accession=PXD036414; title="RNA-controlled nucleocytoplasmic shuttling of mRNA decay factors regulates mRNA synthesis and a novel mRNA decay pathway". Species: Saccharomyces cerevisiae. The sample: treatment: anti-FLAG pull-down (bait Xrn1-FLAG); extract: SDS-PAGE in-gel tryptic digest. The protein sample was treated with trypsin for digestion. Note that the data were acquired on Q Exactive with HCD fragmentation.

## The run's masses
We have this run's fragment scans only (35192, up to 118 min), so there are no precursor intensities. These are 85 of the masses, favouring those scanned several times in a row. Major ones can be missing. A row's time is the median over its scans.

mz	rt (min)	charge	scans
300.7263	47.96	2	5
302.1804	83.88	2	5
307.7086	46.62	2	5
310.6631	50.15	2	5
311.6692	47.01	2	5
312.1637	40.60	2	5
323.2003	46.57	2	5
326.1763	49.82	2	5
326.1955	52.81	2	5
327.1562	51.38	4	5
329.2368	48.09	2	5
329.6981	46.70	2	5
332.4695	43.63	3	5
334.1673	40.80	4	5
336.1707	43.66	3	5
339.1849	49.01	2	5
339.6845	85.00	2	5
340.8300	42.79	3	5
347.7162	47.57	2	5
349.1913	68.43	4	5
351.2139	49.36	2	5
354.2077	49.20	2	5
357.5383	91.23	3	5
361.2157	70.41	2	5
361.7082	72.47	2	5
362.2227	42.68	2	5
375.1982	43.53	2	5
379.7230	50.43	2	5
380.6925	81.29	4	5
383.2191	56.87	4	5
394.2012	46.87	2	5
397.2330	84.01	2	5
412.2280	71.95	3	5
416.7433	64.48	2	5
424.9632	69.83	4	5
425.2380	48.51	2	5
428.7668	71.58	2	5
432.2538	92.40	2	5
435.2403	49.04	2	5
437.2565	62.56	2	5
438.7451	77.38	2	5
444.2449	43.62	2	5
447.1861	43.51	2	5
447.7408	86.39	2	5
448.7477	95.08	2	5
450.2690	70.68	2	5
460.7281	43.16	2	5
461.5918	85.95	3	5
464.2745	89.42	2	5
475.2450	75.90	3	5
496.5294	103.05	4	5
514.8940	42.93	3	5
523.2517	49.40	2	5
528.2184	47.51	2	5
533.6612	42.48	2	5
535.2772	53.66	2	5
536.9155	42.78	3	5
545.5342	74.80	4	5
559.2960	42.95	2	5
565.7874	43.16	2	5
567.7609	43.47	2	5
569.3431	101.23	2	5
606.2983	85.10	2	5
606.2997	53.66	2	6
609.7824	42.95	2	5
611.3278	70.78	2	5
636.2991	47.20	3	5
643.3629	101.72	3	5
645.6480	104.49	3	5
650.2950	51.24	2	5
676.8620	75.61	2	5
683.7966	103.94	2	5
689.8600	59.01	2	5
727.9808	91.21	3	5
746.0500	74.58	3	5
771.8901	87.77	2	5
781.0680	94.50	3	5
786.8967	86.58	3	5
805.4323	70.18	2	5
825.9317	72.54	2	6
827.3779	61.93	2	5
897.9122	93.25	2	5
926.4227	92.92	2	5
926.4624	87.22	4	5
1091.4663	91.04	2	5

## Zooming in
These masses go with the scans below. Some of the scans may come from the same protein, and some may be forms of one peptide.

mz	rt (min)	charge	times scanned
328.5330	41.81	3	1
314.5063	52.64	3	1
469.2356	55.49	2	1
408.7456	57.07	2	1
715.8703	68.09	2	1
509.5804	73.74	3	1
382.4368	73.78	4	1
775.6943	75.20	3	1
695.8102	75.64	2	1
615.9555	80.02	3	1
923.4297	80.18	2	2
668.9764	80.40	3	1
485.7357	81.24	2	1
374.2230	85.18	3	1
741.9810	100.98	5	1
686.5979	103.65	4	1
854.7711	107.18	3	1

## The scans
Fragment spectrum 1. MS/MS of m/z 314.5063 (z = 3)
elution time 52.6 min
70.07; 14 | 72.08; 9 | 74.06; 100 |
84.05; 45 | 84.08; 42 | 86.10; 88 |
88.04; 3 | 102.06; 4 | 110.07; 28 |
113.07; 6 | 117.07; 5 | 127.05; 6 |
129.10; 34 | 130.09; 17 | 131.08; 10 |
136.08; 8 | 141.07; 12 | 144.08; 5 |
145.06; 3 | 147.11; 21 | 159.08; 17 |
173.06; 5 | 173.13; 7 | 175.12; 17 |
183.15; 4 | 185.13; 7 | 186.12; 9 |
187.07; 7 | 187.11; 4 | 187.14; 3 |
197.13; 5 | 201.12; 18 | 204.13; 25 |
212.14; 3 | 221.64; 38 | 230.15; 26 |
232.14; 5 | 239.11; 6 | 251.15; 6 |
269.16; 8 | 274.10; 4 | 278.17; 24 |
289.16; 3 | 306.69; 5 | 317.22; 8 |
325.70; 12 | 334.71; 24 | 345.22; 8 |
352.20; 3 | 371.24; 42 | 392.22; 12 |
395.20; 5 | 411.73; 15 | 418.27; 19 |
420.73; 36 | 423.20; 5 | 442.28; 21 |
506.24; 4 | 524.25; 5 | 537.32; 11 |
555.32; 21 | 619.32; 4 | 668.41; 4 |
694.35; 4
Ion assignments:
74.06	y1^2
84.08	K-NH3 immonium
86.10	L/I immonium
88.04	D immonium
110.07	H immonium
129.10	y1-H2O
130.09	y1-NH3
131.08	a2
141.07	b2-H2O
145.06	internal-GD-CO
147.11	y1
159.08	b2
173.06	internal-GD
186.12	y2-H2O
187.11	y2-NH3
201.12	y4-NH3^2
204.13	y2
239.11	internal-HT
251.15	internal-IH
269.16	y5-H2O^2
274.10	b3
278.17	y5^2
317.22	y3
325.70	y6-H2O^2
334.71	y6^2
352.20	internal-IHT
392.22	y7^2
411.73	y8-H2O^2
418.27	y4
420.73	y8^2
423.20	internal-GDIH
506.24	b5-H2O
524.25	b5
537.32	y5-H2O
555.32	y5
668.41	y6
Peptide: TGDIHTLGK
ID confidence: high, 99%
Not ruled out: nothing close

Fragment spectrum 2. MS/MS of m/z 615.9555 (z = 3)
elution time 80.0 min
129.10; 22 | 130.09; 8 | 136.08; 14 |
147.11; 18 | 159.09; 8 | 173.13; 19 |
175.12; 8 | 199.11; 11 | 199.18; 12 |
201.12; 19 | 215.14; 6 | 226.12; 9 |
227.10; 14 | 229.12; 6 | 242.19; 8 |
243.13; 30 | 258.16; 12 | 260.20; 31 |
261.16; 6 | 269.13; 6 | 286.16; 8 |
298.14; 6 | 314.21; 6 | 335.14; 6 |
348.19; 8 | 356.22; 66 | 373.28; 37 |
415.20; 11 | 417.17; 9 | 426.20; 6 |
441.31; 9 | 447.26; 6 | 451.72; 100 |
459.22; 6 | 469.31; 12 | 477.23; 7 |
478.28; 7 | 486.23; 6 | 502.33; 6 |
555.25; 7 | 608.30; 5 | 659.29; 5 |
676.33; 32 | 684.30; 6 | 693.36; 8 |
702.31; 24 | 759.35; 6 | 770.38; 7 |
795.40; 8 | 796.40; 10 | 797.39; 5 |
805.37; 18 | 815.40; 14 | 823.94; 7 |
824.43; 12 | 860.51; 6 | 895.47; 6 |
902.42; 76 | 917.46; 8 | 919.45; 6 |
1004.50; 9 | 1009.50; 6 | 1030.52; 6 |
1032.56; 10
Ion assignments:
129.10	y1-H2O
130.09	y1-NH3
147.11	y1
159.09	W immonium
199.11	internal-EP-CO
201.12	internal-VE-CO
215.14	internal-LE-CO
227.10	internal-EP
229.12	internal-VE
243.13	internal-LE
258.16	a2
261.16	y2
286.16	b2
298.14	internal-PEA
348.19	y3
415.20	b3
417.17	internal-EATD
426.20	internal-PEAQ
451.72	y8^2
459.22	y4-H2O
477.23	y4
555.25	internal-PEAQE
659.29	y6-NH3
676.33	y6
684.30	b6-H2O
702.31	b6
797.39	b7-H2O
805.37	y7
815.40	b7
902.42	y8
Peptide: WVEATDLEPEAQESNK
ID confidence: high, 99%
Not ruled out: nothing close

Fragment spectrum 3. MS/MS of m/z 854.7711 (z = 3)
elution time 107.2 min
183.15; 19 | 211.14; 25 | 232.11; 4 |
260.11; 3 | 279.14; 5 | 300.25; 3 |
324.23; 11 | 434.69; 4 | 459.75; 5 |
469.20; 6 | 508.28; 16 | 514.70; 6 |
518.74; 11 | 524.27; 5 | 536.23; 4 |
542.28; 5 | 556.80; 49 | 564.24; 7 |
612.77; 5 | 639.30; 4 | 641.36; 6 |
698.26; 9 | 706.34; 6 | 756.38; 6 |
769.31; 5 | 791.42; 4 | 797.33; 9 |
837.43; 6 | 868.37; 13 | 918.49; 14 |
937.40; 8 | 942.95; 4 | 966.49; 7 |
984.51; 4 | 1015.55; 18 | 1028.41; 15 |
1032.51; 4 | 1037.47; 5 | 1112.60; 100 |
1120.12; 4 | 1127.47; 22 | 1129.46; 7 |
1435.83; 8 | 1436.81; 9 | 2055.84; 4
Ion assignments:
183.15	internal-PL-CO
211.14	internal-PL
232.11	a2
260.11	b2
324.23	internal-PLL
459.75	y8^2
508.28	y9^2
536.23	internal-PPPED
556.80	y10^2
698.26	b5
797.33	b6
868.37	b7
918.49	y8
1015.55	y9
1028.41	b8
1112.60	y10
1127.47	b9
1435.83	y13
Peptide: VC[+57.0215]QYM[+15.9949]VAC[+57.0215]VPLLPPPEDVAFLK
ID confidence: fairly high, 90%
Not ruled out: nothing close

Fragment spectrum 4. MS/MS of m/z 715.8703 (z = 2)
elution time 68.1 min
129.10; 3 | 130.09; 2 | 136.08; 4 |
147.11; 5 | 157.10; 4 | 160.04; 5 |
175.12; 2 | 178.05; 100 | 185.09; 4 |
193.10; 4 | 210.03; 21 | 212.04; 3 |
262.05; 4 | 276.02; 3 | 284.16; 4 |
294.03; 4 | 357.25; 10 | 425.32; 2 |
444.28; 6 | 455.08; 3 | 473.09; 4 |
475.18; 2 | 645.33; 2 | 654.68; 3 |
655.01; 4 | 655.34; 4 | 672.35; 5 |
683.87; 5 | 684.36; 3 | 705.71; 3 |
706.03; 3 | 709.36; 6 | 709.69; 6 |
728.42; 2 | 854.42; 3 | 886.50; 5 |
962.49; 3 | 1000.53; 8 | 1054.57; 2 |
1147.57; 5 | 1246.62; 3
Ion assignments:
129.10	y1-H2O
130.09	y1-NH3
147.11	y1
157.10	a2
185.09	b2
284.16	b3
357.25	y3
444.28	y4
672.35	y13^2
683.87	prec-CH4SO^2
728.42	y7
886.50	y9
1000.53	y10
1147.57	y11
1246.62	y12
Peptide: SPVM[+15.9949]NSAANVSPLK
ID confidence: high, 99%
Not ruled out: nothing close

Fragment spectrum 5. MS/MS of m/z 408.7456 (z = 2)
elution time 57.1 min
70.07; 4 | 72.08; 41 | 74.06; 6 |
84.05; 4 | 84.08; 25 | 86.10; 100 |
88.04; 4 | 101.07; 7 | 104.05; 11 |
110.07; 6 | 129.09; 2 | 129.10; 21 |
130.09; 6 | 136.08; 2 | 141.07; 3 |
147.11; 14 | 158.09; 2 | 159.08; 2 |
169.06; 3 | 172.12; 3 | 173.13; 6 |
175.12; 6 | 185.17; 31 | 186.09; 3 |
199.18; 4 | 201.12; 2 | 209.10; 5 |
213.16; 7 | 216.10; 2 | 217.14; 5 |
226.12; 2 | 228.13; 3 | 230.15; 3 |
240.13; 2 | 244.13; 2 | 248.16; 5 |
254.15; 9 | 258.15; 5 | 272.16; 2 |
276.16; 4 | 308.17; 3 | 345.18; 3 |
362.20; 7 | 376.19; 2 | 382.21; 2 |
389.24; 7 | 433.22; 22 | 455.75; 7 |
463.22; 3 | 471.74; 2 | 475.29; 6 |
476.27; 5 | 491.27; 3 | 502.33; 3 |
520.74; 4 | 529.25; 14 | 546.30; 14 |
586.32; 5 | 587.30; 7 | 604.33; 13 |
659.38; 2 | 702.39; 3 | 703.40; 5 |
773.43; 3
Ion assignments:
72.08	V immonium
84.05	E-H2O immonium
84.08	K-NH3 immonium
86.10	L/I immonium
101.07	Q immonium
129.10	y1-H2O
130.09	y1-NH3
147.11	y1
173.13	internal-SL-CO
185.17	a2
201.12	internal-SL
213.16	b2
216.10	internal-QS
228.13	internal-VQ
258.15	y2-H2O
276.16	y2
389.24	y3
476.27	y4
586.32	y5-H2O
587.30	y5-NH3
604.33	y5
703.40	y6
Peptide: LVQSLEK
ID confidence: high, 99%
Not ruled out: nothing close

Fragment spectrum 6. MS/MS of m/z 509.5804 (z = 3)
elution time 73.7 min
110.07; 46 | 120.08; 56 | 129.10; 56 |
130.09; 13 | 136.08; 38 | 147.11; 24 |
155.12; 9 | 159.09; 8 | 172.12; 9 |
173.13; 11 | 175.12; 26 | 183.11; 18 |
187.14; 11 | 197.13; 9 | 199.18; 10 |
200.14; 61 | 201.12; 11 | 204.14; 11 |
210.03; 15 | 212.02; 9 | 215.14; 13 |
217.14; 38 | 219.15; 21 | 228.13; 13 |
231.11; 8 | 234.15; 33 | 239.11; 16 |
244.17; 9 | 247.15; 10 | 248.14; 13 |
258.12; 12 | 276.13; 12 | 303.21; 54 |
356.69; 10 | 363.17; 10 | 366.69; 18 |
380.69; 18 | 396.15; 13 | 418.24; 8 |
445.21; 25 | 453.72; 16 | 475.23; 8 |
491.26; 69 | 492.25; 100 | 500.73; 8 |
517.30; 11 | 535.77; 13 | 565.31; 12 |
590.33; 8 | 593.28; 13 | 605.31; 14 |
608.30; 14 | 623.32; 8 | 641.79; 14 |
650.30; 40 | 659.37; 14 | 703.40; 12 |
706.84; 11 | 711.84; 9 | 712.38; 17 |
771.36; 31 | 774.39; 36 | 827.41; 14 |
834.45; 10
Ion assignments:
120.08	F immonium
175.12	y1
200.14	a2
228.13	b2
303.21	y2
356.69	y5^2
418.24	y3
535.77	y8^2
565.31	y4
593.28	y9^2
641.79	y10-NH3^2
650.30	y10^2
706.84	y11^2
712.38	y5
827.41	y6
Peptide: NLNDDKDFFDKR
ID confidence: high, 99%
Not ruled out: nothing close

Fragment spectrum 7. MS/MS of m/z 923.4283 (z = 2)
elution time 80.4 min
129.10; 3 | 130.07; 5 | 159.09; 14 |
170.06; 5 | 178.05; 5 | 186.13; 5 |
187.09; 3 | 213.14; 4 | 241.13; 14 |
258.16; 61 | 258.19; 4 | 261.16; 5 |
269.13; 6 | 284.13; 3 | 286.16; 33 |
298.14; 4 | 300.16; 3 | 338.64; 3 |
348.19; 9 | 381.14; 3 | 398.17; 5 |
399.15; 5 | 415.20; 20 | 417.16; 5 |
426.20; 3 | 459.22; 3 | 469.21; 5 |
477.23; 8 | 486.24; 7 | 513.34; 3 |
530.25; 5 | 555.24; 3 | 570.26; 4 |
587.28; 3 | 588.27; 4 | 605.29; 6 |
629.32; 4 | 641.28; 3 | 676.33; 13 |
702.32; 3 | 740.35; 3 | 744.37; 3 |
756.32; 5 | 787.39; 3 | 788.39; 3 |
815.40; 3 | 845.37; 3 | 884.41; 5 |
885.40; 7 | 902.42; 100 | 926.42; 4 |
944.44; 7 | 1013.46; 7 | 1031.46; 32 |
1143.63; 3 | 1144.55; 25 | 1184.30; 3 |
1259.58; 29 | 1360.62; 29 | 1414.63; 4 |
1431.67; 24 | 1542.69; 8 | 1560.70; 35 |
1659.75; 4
Same neutral mass as scan 2, at another charge and at about the same time. The peaks in common include scan 2's b3, b6, b7, y2, y3, y4, y6 and y8.
Ion assignments:
129.10	y1-H2O
159.09	W immonium
258.16	a2
261.16	y2
286.16	b2
298.14	internal-PEA
300.16	internal-VEA
348.19	y3
415.20	b3
417.16	internal-EATD
426.20	internal-PEAQ
459.22	y4-H2O
477.23	y4
486.24	b4
555.24	internal-PEAQE
587.28	b5
588.27	y5-NH3
605.29	y5
676.33	y6
702.32	b6
787.39	a7
815.40	b7
884.41	y8-H2O
885.40	y8-NH3
902.42	y8
926.42	b8-H2O
944.44	b8
1013.46	y9-H2O
1031.46	y9
1144.55	y10
1259.58	y11
1360.62	y12
1414.63	y13-NH3
1431.67	y13
1542.69	y14-H2O
1560.70	y14
Peptide: WVEATDLEPEAQESNK
ID confidence: high, 99%
Not ruled out: nothing close

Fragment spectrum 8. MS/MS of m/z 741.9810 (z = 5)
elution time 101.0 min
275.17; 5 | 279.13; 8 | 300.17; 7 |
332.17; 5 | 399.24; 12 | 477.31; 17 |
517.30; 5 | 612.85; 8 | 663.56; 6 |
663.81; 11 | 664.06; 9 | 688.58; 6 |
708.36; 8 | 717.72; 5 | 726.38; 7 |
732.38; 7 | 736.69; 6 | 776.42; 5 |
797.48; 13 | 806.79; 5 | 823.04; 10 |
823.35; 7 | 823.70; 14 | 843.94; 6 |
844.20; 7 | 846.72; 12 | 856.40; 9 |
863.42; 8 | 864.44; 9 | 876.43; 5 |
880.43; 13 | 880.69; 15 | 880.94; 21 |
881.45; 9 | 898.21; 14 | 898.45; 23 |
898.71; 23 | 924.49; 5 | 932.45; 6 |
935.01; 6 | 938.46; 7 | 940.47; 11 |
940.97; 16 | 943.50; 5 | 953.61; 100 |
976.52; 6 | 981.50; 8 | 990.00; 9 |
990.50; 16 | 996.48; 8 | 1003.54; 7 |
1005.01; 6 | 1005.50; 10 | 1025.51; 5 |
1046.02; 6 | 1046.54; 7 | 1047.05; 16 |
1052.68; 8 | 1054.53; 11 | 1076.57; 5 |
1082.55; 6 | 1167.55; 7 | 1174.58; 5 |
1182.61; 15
Ion assignments:
275.17	y2
332.17	b3
477.31	y8^2
517.30	y4
806.79	y21^3
935.01	y16^2
953.61	y8
1003.54	y17^2
1025.51	b27^3
1052.68	y9
1167.55	b21-H2O^2
Peptide: IAM[+15.9949]FC[+57.0215]HVGPEQVVN[+0.9840]VHDVNSTYHVPLLLLEQK as its M+2 isotope
ID confidence: low, 55%
Not ruled out: IAM[+15.9949]FC[+57.0215]HVGPEQVVNVHDVNSTYHVPLLLLEQK as its M+3 isotope [very low, 20%]; IAM[+15.9949]FC[+57.0215]HVGPEQ[+0.9840]VVNVHDVNSTYHVPLLLLEQK as its M+2 isotope [very low, 10%]
The 1 Da shift has two readings: isotope or deamidation.

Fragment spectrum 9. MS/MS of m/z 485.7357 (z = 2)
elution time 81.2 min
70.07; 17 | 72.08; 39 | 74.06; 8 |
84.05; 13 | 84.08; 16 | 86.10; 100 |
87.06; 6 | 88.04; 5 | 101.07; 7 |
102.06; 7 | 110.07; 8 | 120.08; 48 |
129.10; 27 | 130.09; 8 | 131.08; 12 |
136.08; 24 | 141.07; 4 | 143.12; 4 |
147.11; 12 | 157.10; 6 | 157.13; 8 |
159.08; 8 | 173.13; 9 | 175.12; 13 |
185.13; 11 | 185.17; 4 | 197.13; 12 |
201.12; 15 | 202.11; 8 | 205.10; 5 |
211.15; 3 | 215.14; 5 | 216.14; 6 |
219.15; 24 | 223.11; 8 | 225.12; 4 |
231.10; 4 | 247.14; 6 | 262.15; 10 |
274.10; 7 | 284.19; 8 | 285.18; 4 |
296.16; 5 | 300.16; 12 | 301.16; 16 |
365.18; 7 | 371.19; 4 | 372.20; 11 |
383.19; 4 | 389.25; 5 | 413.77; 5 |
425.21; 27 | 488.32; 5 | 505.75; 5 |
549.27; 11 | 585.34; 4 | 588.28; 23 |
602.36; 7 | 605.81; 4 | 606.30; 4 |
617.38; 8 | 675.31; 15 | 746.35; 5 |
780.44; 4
Ion assignments:
84.05	a1
86.10	L/I immonium
101.07	Q immonium
136.08	Y immonium
175.12	y1
197.13	a2
225.12	b2
262.15	y2
296.16	b3
365.18	b4-H2O
383.19	b4
425.21	y3
588.28	y4
675.31	y5
746.35	y6
Peptide: [-17.0265]-QLASYYSR
ID confidence: high, 99%
Not ruled out: nothing close

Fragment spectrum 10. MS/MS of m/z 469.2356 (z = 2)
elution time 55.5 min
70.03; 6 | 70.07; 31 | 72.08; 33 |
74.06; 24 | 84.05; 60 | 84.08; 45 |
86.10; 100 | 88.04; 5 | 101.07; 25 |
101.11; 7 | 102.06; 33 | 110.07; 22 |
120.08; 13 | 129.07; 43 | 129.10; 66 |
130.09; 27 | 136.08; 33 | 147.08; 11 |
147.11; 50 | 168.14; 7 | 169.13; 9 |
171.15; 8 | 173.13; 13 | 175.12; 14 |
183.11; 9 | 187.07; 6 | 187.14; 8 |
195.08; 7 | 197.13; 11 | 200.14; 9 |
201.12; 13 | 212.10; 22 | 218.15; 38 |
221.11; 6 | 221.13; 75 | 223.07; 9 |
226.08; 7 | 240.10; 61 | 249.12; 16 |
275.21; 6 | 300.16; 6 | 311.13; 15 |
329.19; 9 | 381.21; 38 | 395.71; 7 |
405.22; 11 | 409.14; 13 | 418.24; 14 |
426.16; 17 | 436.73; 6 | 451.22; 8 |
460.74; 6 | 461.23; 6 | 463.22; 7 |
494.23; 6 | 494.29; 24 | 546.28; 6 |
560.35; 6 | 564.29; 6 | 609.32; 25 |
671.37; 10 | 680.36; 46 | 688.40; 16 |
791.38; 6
Ion assignments:
84.05	E-H2O immonium
84.08	K-NH3 immonium
86.10	L/I immonium
88.04	D immonium
101.07	Q immonium
101.11	K immonium
102.06	a1
129.10	y1-H2O
130.09	y1-NH3
136.08	Y immonium
147.11	y1
187.07	internal-AD
200.14	y2-H2O
201.12	y2-NH3
218.15	y2
240.10	b2-H2O
300.16	internal-ADI
311.13	b3-H2O
381.21	y3
395.71	y7-H2O^2
426.16	b4-H2O
463.22	internal-ADIY
494.29	y4
609.32	y5
680.36	y6
Peptide: EQADIYAK
ID confidence: high, 98%
Not ruled out: nothing close

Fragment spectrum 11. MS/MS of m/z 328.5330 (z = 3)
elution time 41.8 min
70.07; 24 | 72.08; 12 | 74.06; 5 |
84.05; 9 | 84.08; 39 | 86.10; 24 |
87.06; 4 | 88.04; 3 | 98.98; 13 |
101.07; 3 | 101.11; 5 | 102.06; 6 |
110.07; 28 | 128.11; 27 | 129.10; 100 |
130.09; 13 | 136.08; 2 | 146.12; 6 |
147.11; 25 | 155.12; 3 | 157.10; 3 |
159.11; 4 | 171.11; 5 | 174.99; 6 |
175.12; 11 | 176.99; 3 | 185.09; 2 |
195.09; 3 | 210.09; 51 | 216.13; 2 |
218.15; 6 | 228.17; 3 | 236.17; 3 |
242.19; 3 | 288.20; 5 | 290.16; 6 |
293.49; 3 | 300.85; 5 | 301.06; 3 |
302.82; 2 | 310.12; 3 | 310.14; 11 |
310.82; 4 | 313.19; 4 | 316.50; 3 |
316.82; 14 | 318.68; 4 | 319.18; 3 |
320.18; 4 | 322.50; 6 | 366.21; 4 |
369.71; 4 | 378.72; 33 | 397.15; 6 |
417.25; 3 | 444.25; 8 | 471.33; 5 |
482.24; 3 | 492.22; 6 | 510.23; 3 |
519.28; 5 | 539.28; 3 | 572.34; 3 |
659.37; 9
Ion assignments:
70.07	P immonium
72.08	V immonium
74.06	y1^2
84.05	E-H2O immonium
84.08	K-NH3 immonium
101.11	K immonium
102.06	E immonium
129.10	y1-H2O
130.09	y1-NH3
147.11	y1
218.15	y2
228.17	b2
313.19	internal-KPS
369.71	y7-H2O^2
378.72	y7^2
444.25	y4
539.28	internal-PSKPE
572.34	y5
659.37	y6
Peptide: VKPSKPEAK
ID confidence: fairly high, 90%
Not ruled out: nothing close

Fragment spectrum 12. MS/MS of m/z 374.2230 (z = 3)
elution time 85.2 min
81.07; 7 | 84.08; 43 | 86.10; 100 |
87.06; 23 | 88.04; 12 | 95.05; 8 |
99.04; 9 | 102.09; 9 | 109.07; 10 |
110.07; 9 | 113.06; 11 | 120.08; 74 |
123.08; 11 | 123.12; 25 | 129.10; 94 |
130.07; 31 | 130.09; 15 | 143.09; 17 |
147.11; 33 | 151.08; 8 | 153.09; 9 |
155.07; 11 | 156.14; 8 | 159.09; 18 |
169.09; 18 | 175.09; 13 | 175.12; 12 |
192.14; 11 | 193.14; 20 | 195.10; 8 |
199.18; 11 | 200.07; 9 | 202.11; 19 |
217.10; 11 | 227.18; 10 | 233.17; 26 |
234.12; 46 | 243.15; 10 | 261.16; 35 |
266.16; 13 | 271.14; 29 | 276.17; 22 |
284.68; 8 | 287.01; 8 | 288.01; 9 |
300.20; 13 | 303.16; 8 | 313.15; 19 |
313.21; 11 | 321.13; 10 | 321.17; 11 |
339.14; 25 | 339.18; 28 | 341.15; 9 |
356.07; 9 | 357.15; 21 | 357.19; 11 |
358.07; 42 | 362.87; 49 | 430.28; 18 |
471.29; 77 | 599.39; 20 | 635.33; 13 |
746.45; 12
Ion assignments:
84.08	K-NH3 immonium
86.10	L/I immonium
87.06	a1
120.08	F immonium
129.10	y1-H2O
130.09	y1-NH3
147.11	y1
234.12	a2
243.15	y2-H2O
261.16	y2
300.20	y5^2
357.19	b3-H2O
430.28	y7^2
471.29	y4
599.39	y5
746.45	y6
Peptide: NFLFKPLNK
ID confidence: high, 99%
Not ruled out: nothing close

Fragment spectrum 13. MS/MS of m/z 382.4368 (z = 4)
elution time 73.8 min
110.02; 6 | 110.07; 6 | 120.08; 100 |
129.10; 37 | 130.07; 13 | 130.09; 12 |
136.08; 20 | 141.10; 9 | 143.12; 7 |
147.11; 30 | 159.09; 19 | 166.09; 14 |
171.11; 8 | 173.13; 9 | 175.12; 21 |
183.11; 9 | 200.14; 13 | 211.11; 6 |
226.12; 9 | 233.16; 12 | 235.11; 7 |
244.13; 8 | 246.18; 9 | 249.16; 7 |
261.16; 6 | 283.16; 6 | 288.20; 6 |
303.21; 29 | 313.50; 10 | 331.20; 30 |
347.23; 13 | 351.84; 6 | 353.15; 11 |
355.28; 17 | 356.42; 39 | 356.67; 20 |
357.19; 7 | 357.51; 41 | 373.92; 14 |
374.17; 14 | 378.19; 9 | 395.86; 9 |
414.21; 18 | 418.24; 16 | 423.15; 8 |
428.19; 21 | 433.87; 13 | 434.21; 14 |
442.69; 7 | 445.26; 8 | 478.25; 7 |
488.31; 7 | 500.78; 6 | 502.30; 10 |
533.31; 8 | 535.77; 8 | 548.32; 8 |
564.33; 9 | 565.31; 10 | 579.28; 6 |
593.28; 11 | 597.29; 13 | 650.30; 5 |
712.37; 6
The same neutral mass as scan 6, at another charge and at about the same time. Recurring here: scan 6's y1, y2, y3, y4, y5, y8^2, y9^2 and y10^2.
Ion assignments:
120.08	F immonium
175.12	y1
200.14	a2
211.11	b2-NH3
283.16	y4^2
303.21	y2
357.51	y8^3
395.86	y9^3
414.21	y6^2
418.24	y3
433.87	y10^3
434.21	y10^3 iso1
478.25	y7^2
535.77	y8^2
565.31	y4
593.28	y9^2
650.30	y10^2
712.37	y5
Peptide: NLNDDKDFFDKR
ID confidence: high, 99%
Not ruled out: nothing close

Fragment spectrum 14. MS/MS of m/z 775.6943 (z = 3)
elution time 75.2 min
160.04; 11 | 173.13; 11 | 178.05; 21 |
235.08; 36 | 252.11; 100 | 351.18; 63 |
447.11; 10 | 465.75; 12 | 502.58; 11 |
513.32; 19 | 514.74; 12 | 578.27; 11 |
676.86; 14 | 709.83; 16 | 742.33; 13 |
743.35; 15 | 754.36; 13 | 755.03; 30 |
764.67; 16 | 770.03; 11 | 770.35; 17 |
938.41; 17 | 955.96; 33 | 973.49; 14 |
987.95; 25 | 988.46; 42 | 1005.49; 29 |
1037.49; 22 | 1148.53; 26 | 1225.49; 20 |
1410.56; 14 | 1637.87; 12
Ion assignments:
235.08	b2-NH3
252.11	b2
351.18	b3
514.74	y9^2
754.36	prec-CH4SO^3
770.03	prec-NH3^3
938.41	y16^2
955.96	y17-CH4SO^2
987.95	y17^2
988.46	y17^2 iso1
1005.49	y18-CH4SO^2
1037.49	y18^2
Peptide: NHVVVFM[+15.9949]PEIDKETM[+31.9898]GGSMR
ID confidence: very low, 25%
Not ruled out: NHVVVFM[+15.9949]PEIDKETMGGSM[+31.9898]R [very low, 10%]
The site of the modification is ambiguous.

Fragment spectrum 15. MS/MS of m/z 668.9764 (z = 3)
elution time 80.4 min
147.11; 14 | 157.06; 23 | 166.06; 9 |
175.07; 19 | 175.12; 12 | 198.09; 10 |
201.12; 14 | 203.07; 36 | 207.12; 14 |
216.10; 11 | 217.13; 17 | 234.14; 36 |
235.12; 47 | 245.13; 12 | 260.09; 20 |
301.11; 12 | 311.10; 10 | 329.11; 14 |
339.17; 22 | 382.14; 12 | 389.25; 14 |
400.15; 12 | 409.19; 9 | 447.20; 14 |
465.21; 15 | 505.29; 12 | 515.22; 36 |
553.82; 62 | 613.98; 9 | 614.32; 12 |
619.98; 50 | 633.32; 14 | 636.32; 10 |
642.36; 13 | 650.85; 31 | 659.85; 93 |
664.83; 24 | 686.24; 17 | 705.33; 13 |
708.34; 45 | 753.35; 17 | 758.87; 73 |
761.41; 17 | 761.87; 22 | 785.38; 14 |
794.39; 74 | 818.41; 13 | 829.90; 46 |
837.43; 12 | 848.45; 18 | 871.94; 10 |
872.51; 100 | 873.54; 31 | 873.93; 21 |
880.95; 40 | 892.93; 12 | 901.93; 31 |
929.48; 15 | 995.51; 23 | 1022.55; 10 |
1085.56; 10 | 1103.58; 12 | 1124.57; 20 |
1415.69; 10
Ion assignments:
175.07	a2
175.12	y1
198.09	internal-GSA-H2O
203.07	b2
216.10	internal-GSA
260.09	b3
329.11	b4-H2O
389.25	y3
400.15	b5-H2O
633.32	y5
636.32	y10^2
664.83	y11^2
708.34	y12^2
758.87	y13^2
761.41	y6
785.38	y14-H2O^2
794.39	y14^2
829.90	y15^2
848.45	y7
892.93	y17-H2O^2
901.93	y17^2
995.51	y8
1124.57	y9
1415.69	y12
Peptide: SDGSAATSGFEFSKEDTLR
ID confidence: high, 99%
Not ruled out: nothing close

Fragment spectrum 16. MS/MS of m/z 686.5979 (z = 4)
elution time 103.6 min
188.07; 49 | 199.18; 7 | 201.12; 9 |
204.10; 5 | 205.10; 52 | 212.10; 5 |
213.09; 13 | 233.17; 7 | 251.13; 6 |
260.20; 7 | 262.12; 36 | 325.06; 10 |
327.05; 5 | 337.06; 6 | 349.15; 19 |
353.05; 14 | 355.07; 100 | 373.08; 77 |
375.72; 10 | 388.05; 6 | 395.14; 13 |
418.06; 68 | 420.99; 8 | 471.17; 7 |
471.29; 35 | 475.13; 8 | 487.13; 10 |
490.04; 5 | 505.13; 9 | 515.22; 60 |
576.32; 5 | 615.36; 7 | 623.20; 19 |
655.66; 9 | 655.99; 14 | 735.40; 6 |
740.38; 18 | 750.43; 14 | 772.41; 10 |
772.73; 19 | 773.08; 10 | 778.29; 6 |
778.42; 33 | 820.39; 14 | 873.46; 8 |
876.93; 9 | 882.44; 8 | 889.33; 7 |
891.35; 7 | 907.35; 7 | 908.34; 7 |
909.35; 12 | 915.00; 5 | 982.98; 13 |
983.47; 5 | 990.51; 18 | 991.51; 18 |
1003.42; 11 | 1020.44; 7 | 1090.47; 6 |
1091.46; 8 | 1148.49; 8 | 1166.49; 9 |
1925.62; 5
Ion assignments:
233.17	a2
260.20	y2
471.29	y4
615.36	b5
655.66	y16^3
740.38	y12^2
750.43	a6
778.42	b6
820.39	y13^2
873.46	y7
876.93	y14^2
982.98	y16^2
990.51	b8
991.51	b8 iso1
Peptide: FLRPTYPDLC[+57.0215]SIYDKWTDPNLK as its M+1 isotope
ID confidence: fairly high, 90%
Not ruled out: nothing close

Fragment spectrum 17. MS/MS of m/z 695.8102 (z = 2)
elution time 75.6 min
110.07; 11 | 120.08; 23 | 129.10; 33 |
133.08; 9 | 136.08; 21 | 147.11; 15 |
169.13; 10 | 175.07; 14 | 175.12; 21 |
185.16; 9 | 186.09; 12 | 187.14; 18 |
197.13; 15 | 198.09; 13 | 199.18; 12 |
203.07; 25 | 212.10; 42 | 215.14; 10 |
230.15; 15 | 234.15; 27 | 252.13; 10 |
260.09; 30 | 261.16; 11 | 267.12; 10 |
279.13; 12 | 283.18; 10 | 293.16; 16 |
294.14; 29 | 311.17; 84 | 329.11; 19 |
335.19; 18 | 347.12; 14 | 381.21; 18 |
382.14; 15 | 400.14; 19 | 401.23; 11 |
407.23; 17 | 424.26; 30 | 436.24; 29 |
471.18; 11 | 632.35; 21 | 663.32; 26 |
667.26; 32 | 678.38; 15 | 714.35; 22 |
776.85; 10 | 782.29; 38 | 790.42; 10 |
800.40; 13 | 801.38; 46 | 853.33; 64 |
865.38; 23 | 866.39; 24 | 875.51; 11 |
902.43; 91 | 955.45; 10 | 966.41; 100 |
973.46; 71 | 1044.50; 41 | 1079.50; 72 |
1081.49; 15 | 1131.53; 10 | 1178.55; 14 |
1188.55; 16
Compared with scan 15, this peptide measures about 614.30 Da lighter. Shared peaks include scan 15's b2 and b3. Moved by the same mass: scan 15's y6 to 147.11 (y1 here), y7 to 234.15 (y2 here), y8 to 381.21 (y3 here), y12 to 801.38 (y7 here).
Ion assignments:
120.08	F immonium
129.10	y1-H2O
147.11	y1
175.07	a2
203.07	b2
234.15	y2
260.09	b3
329.11	b4-H2O
347.12	b4
381.21	y3
400.14	b5-H2O
471.18	b6-H2O
714.35	y6
801.38	y7
902.43	y8
955.45	y9-H2O
973.46	y9
1044.50	y10
1131.53	y11
1188.55	y12
Peptide: SDGSAATSGFEFSK
ID confidence: high, 99%
Not ruled out: nothing close

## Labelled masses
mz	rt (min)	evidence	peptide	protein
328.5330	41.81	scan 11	VKPSKPEAK	STE20
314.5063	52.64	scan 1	TGDIHTLGK	SEC63
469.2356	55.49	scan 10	EQADIYAK	ARP7
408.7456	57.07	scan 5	LVQSLEK	SUP45
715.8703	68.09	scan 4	SPVM[+15.9949]NSAANVSPLK	STE20
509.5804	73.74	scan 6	NLNDDKDFFDKR	SEC63
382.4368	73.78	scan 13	NLNDDKDFFDKR	SEC63
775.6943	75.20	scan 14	NHVVVFM[+15.9949]PEIDKETM[+31.9898]GGSMR (only a guess)	URA7, if the peptide is right
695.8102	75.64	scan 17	SDGSAATSGFEFSK	RPN1
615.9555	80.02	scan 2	WVEATDLEPEAQESNK	URA7
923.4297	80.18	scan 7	WVEATDLEPEAQESNK	URA7
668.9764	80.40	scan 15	SDGSAATSGFEFSKEDTLR	RPN1
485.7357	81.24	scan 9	[-17.0265]-QLASYYSR	RPN1
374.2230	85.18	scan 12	NFLFKPLNK	ARP7
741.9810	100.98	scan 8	IAM[+15.9949]FC[+57.0215]HVGPEQVVN[+0.9840]VHDVNSTYHVPLLLLEQK as its M+2 isotope (uncertain)	URA7
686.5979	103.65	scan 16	FLRPTYPDLC[+57.0215]SIYDKWTDPNLK as its M+1 isotope	RPN1
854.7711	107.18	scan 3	VC[+57.0215]QYM[+15.9949]VAC[+57.0215]VPLLPPPEDVAFLK	RPN1

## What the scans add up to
- Scans 1, 6 and 13: 2 peptides of Protein translocation protein SEC63 (SEC63, P14906). These scans cover residues 386-394 and 539-550 of its 663 residues.
- Scans 2, 7 and 8: 2 peptides of CTP synthase 1 (URA7, P28274). These scans cover residues 228-259 and 341-356 of its 579 residues. Scan 14 may belong here too.
- Scans 3, 9, 15, 16 and 17: 5 peptides of 26S proteasome regulatory subunit RPN1 (RPN1, P38764). These scans cover residues 91-112, 184-202, 245-266 and 833-840 of its 993 residues.
- Scans 4 and 11: 2 peptides of Serine/threonine-protein kinase STE20 (STE20, Q03497). These scans cover residues 241-249 and 492-505 of its 939 residues.
- Scans 10 and 12: 2 peptides of Actin-related protein 7 (ARP7, Q12406). These scans cover residues 252-259 and 289-297 of its 477 residues.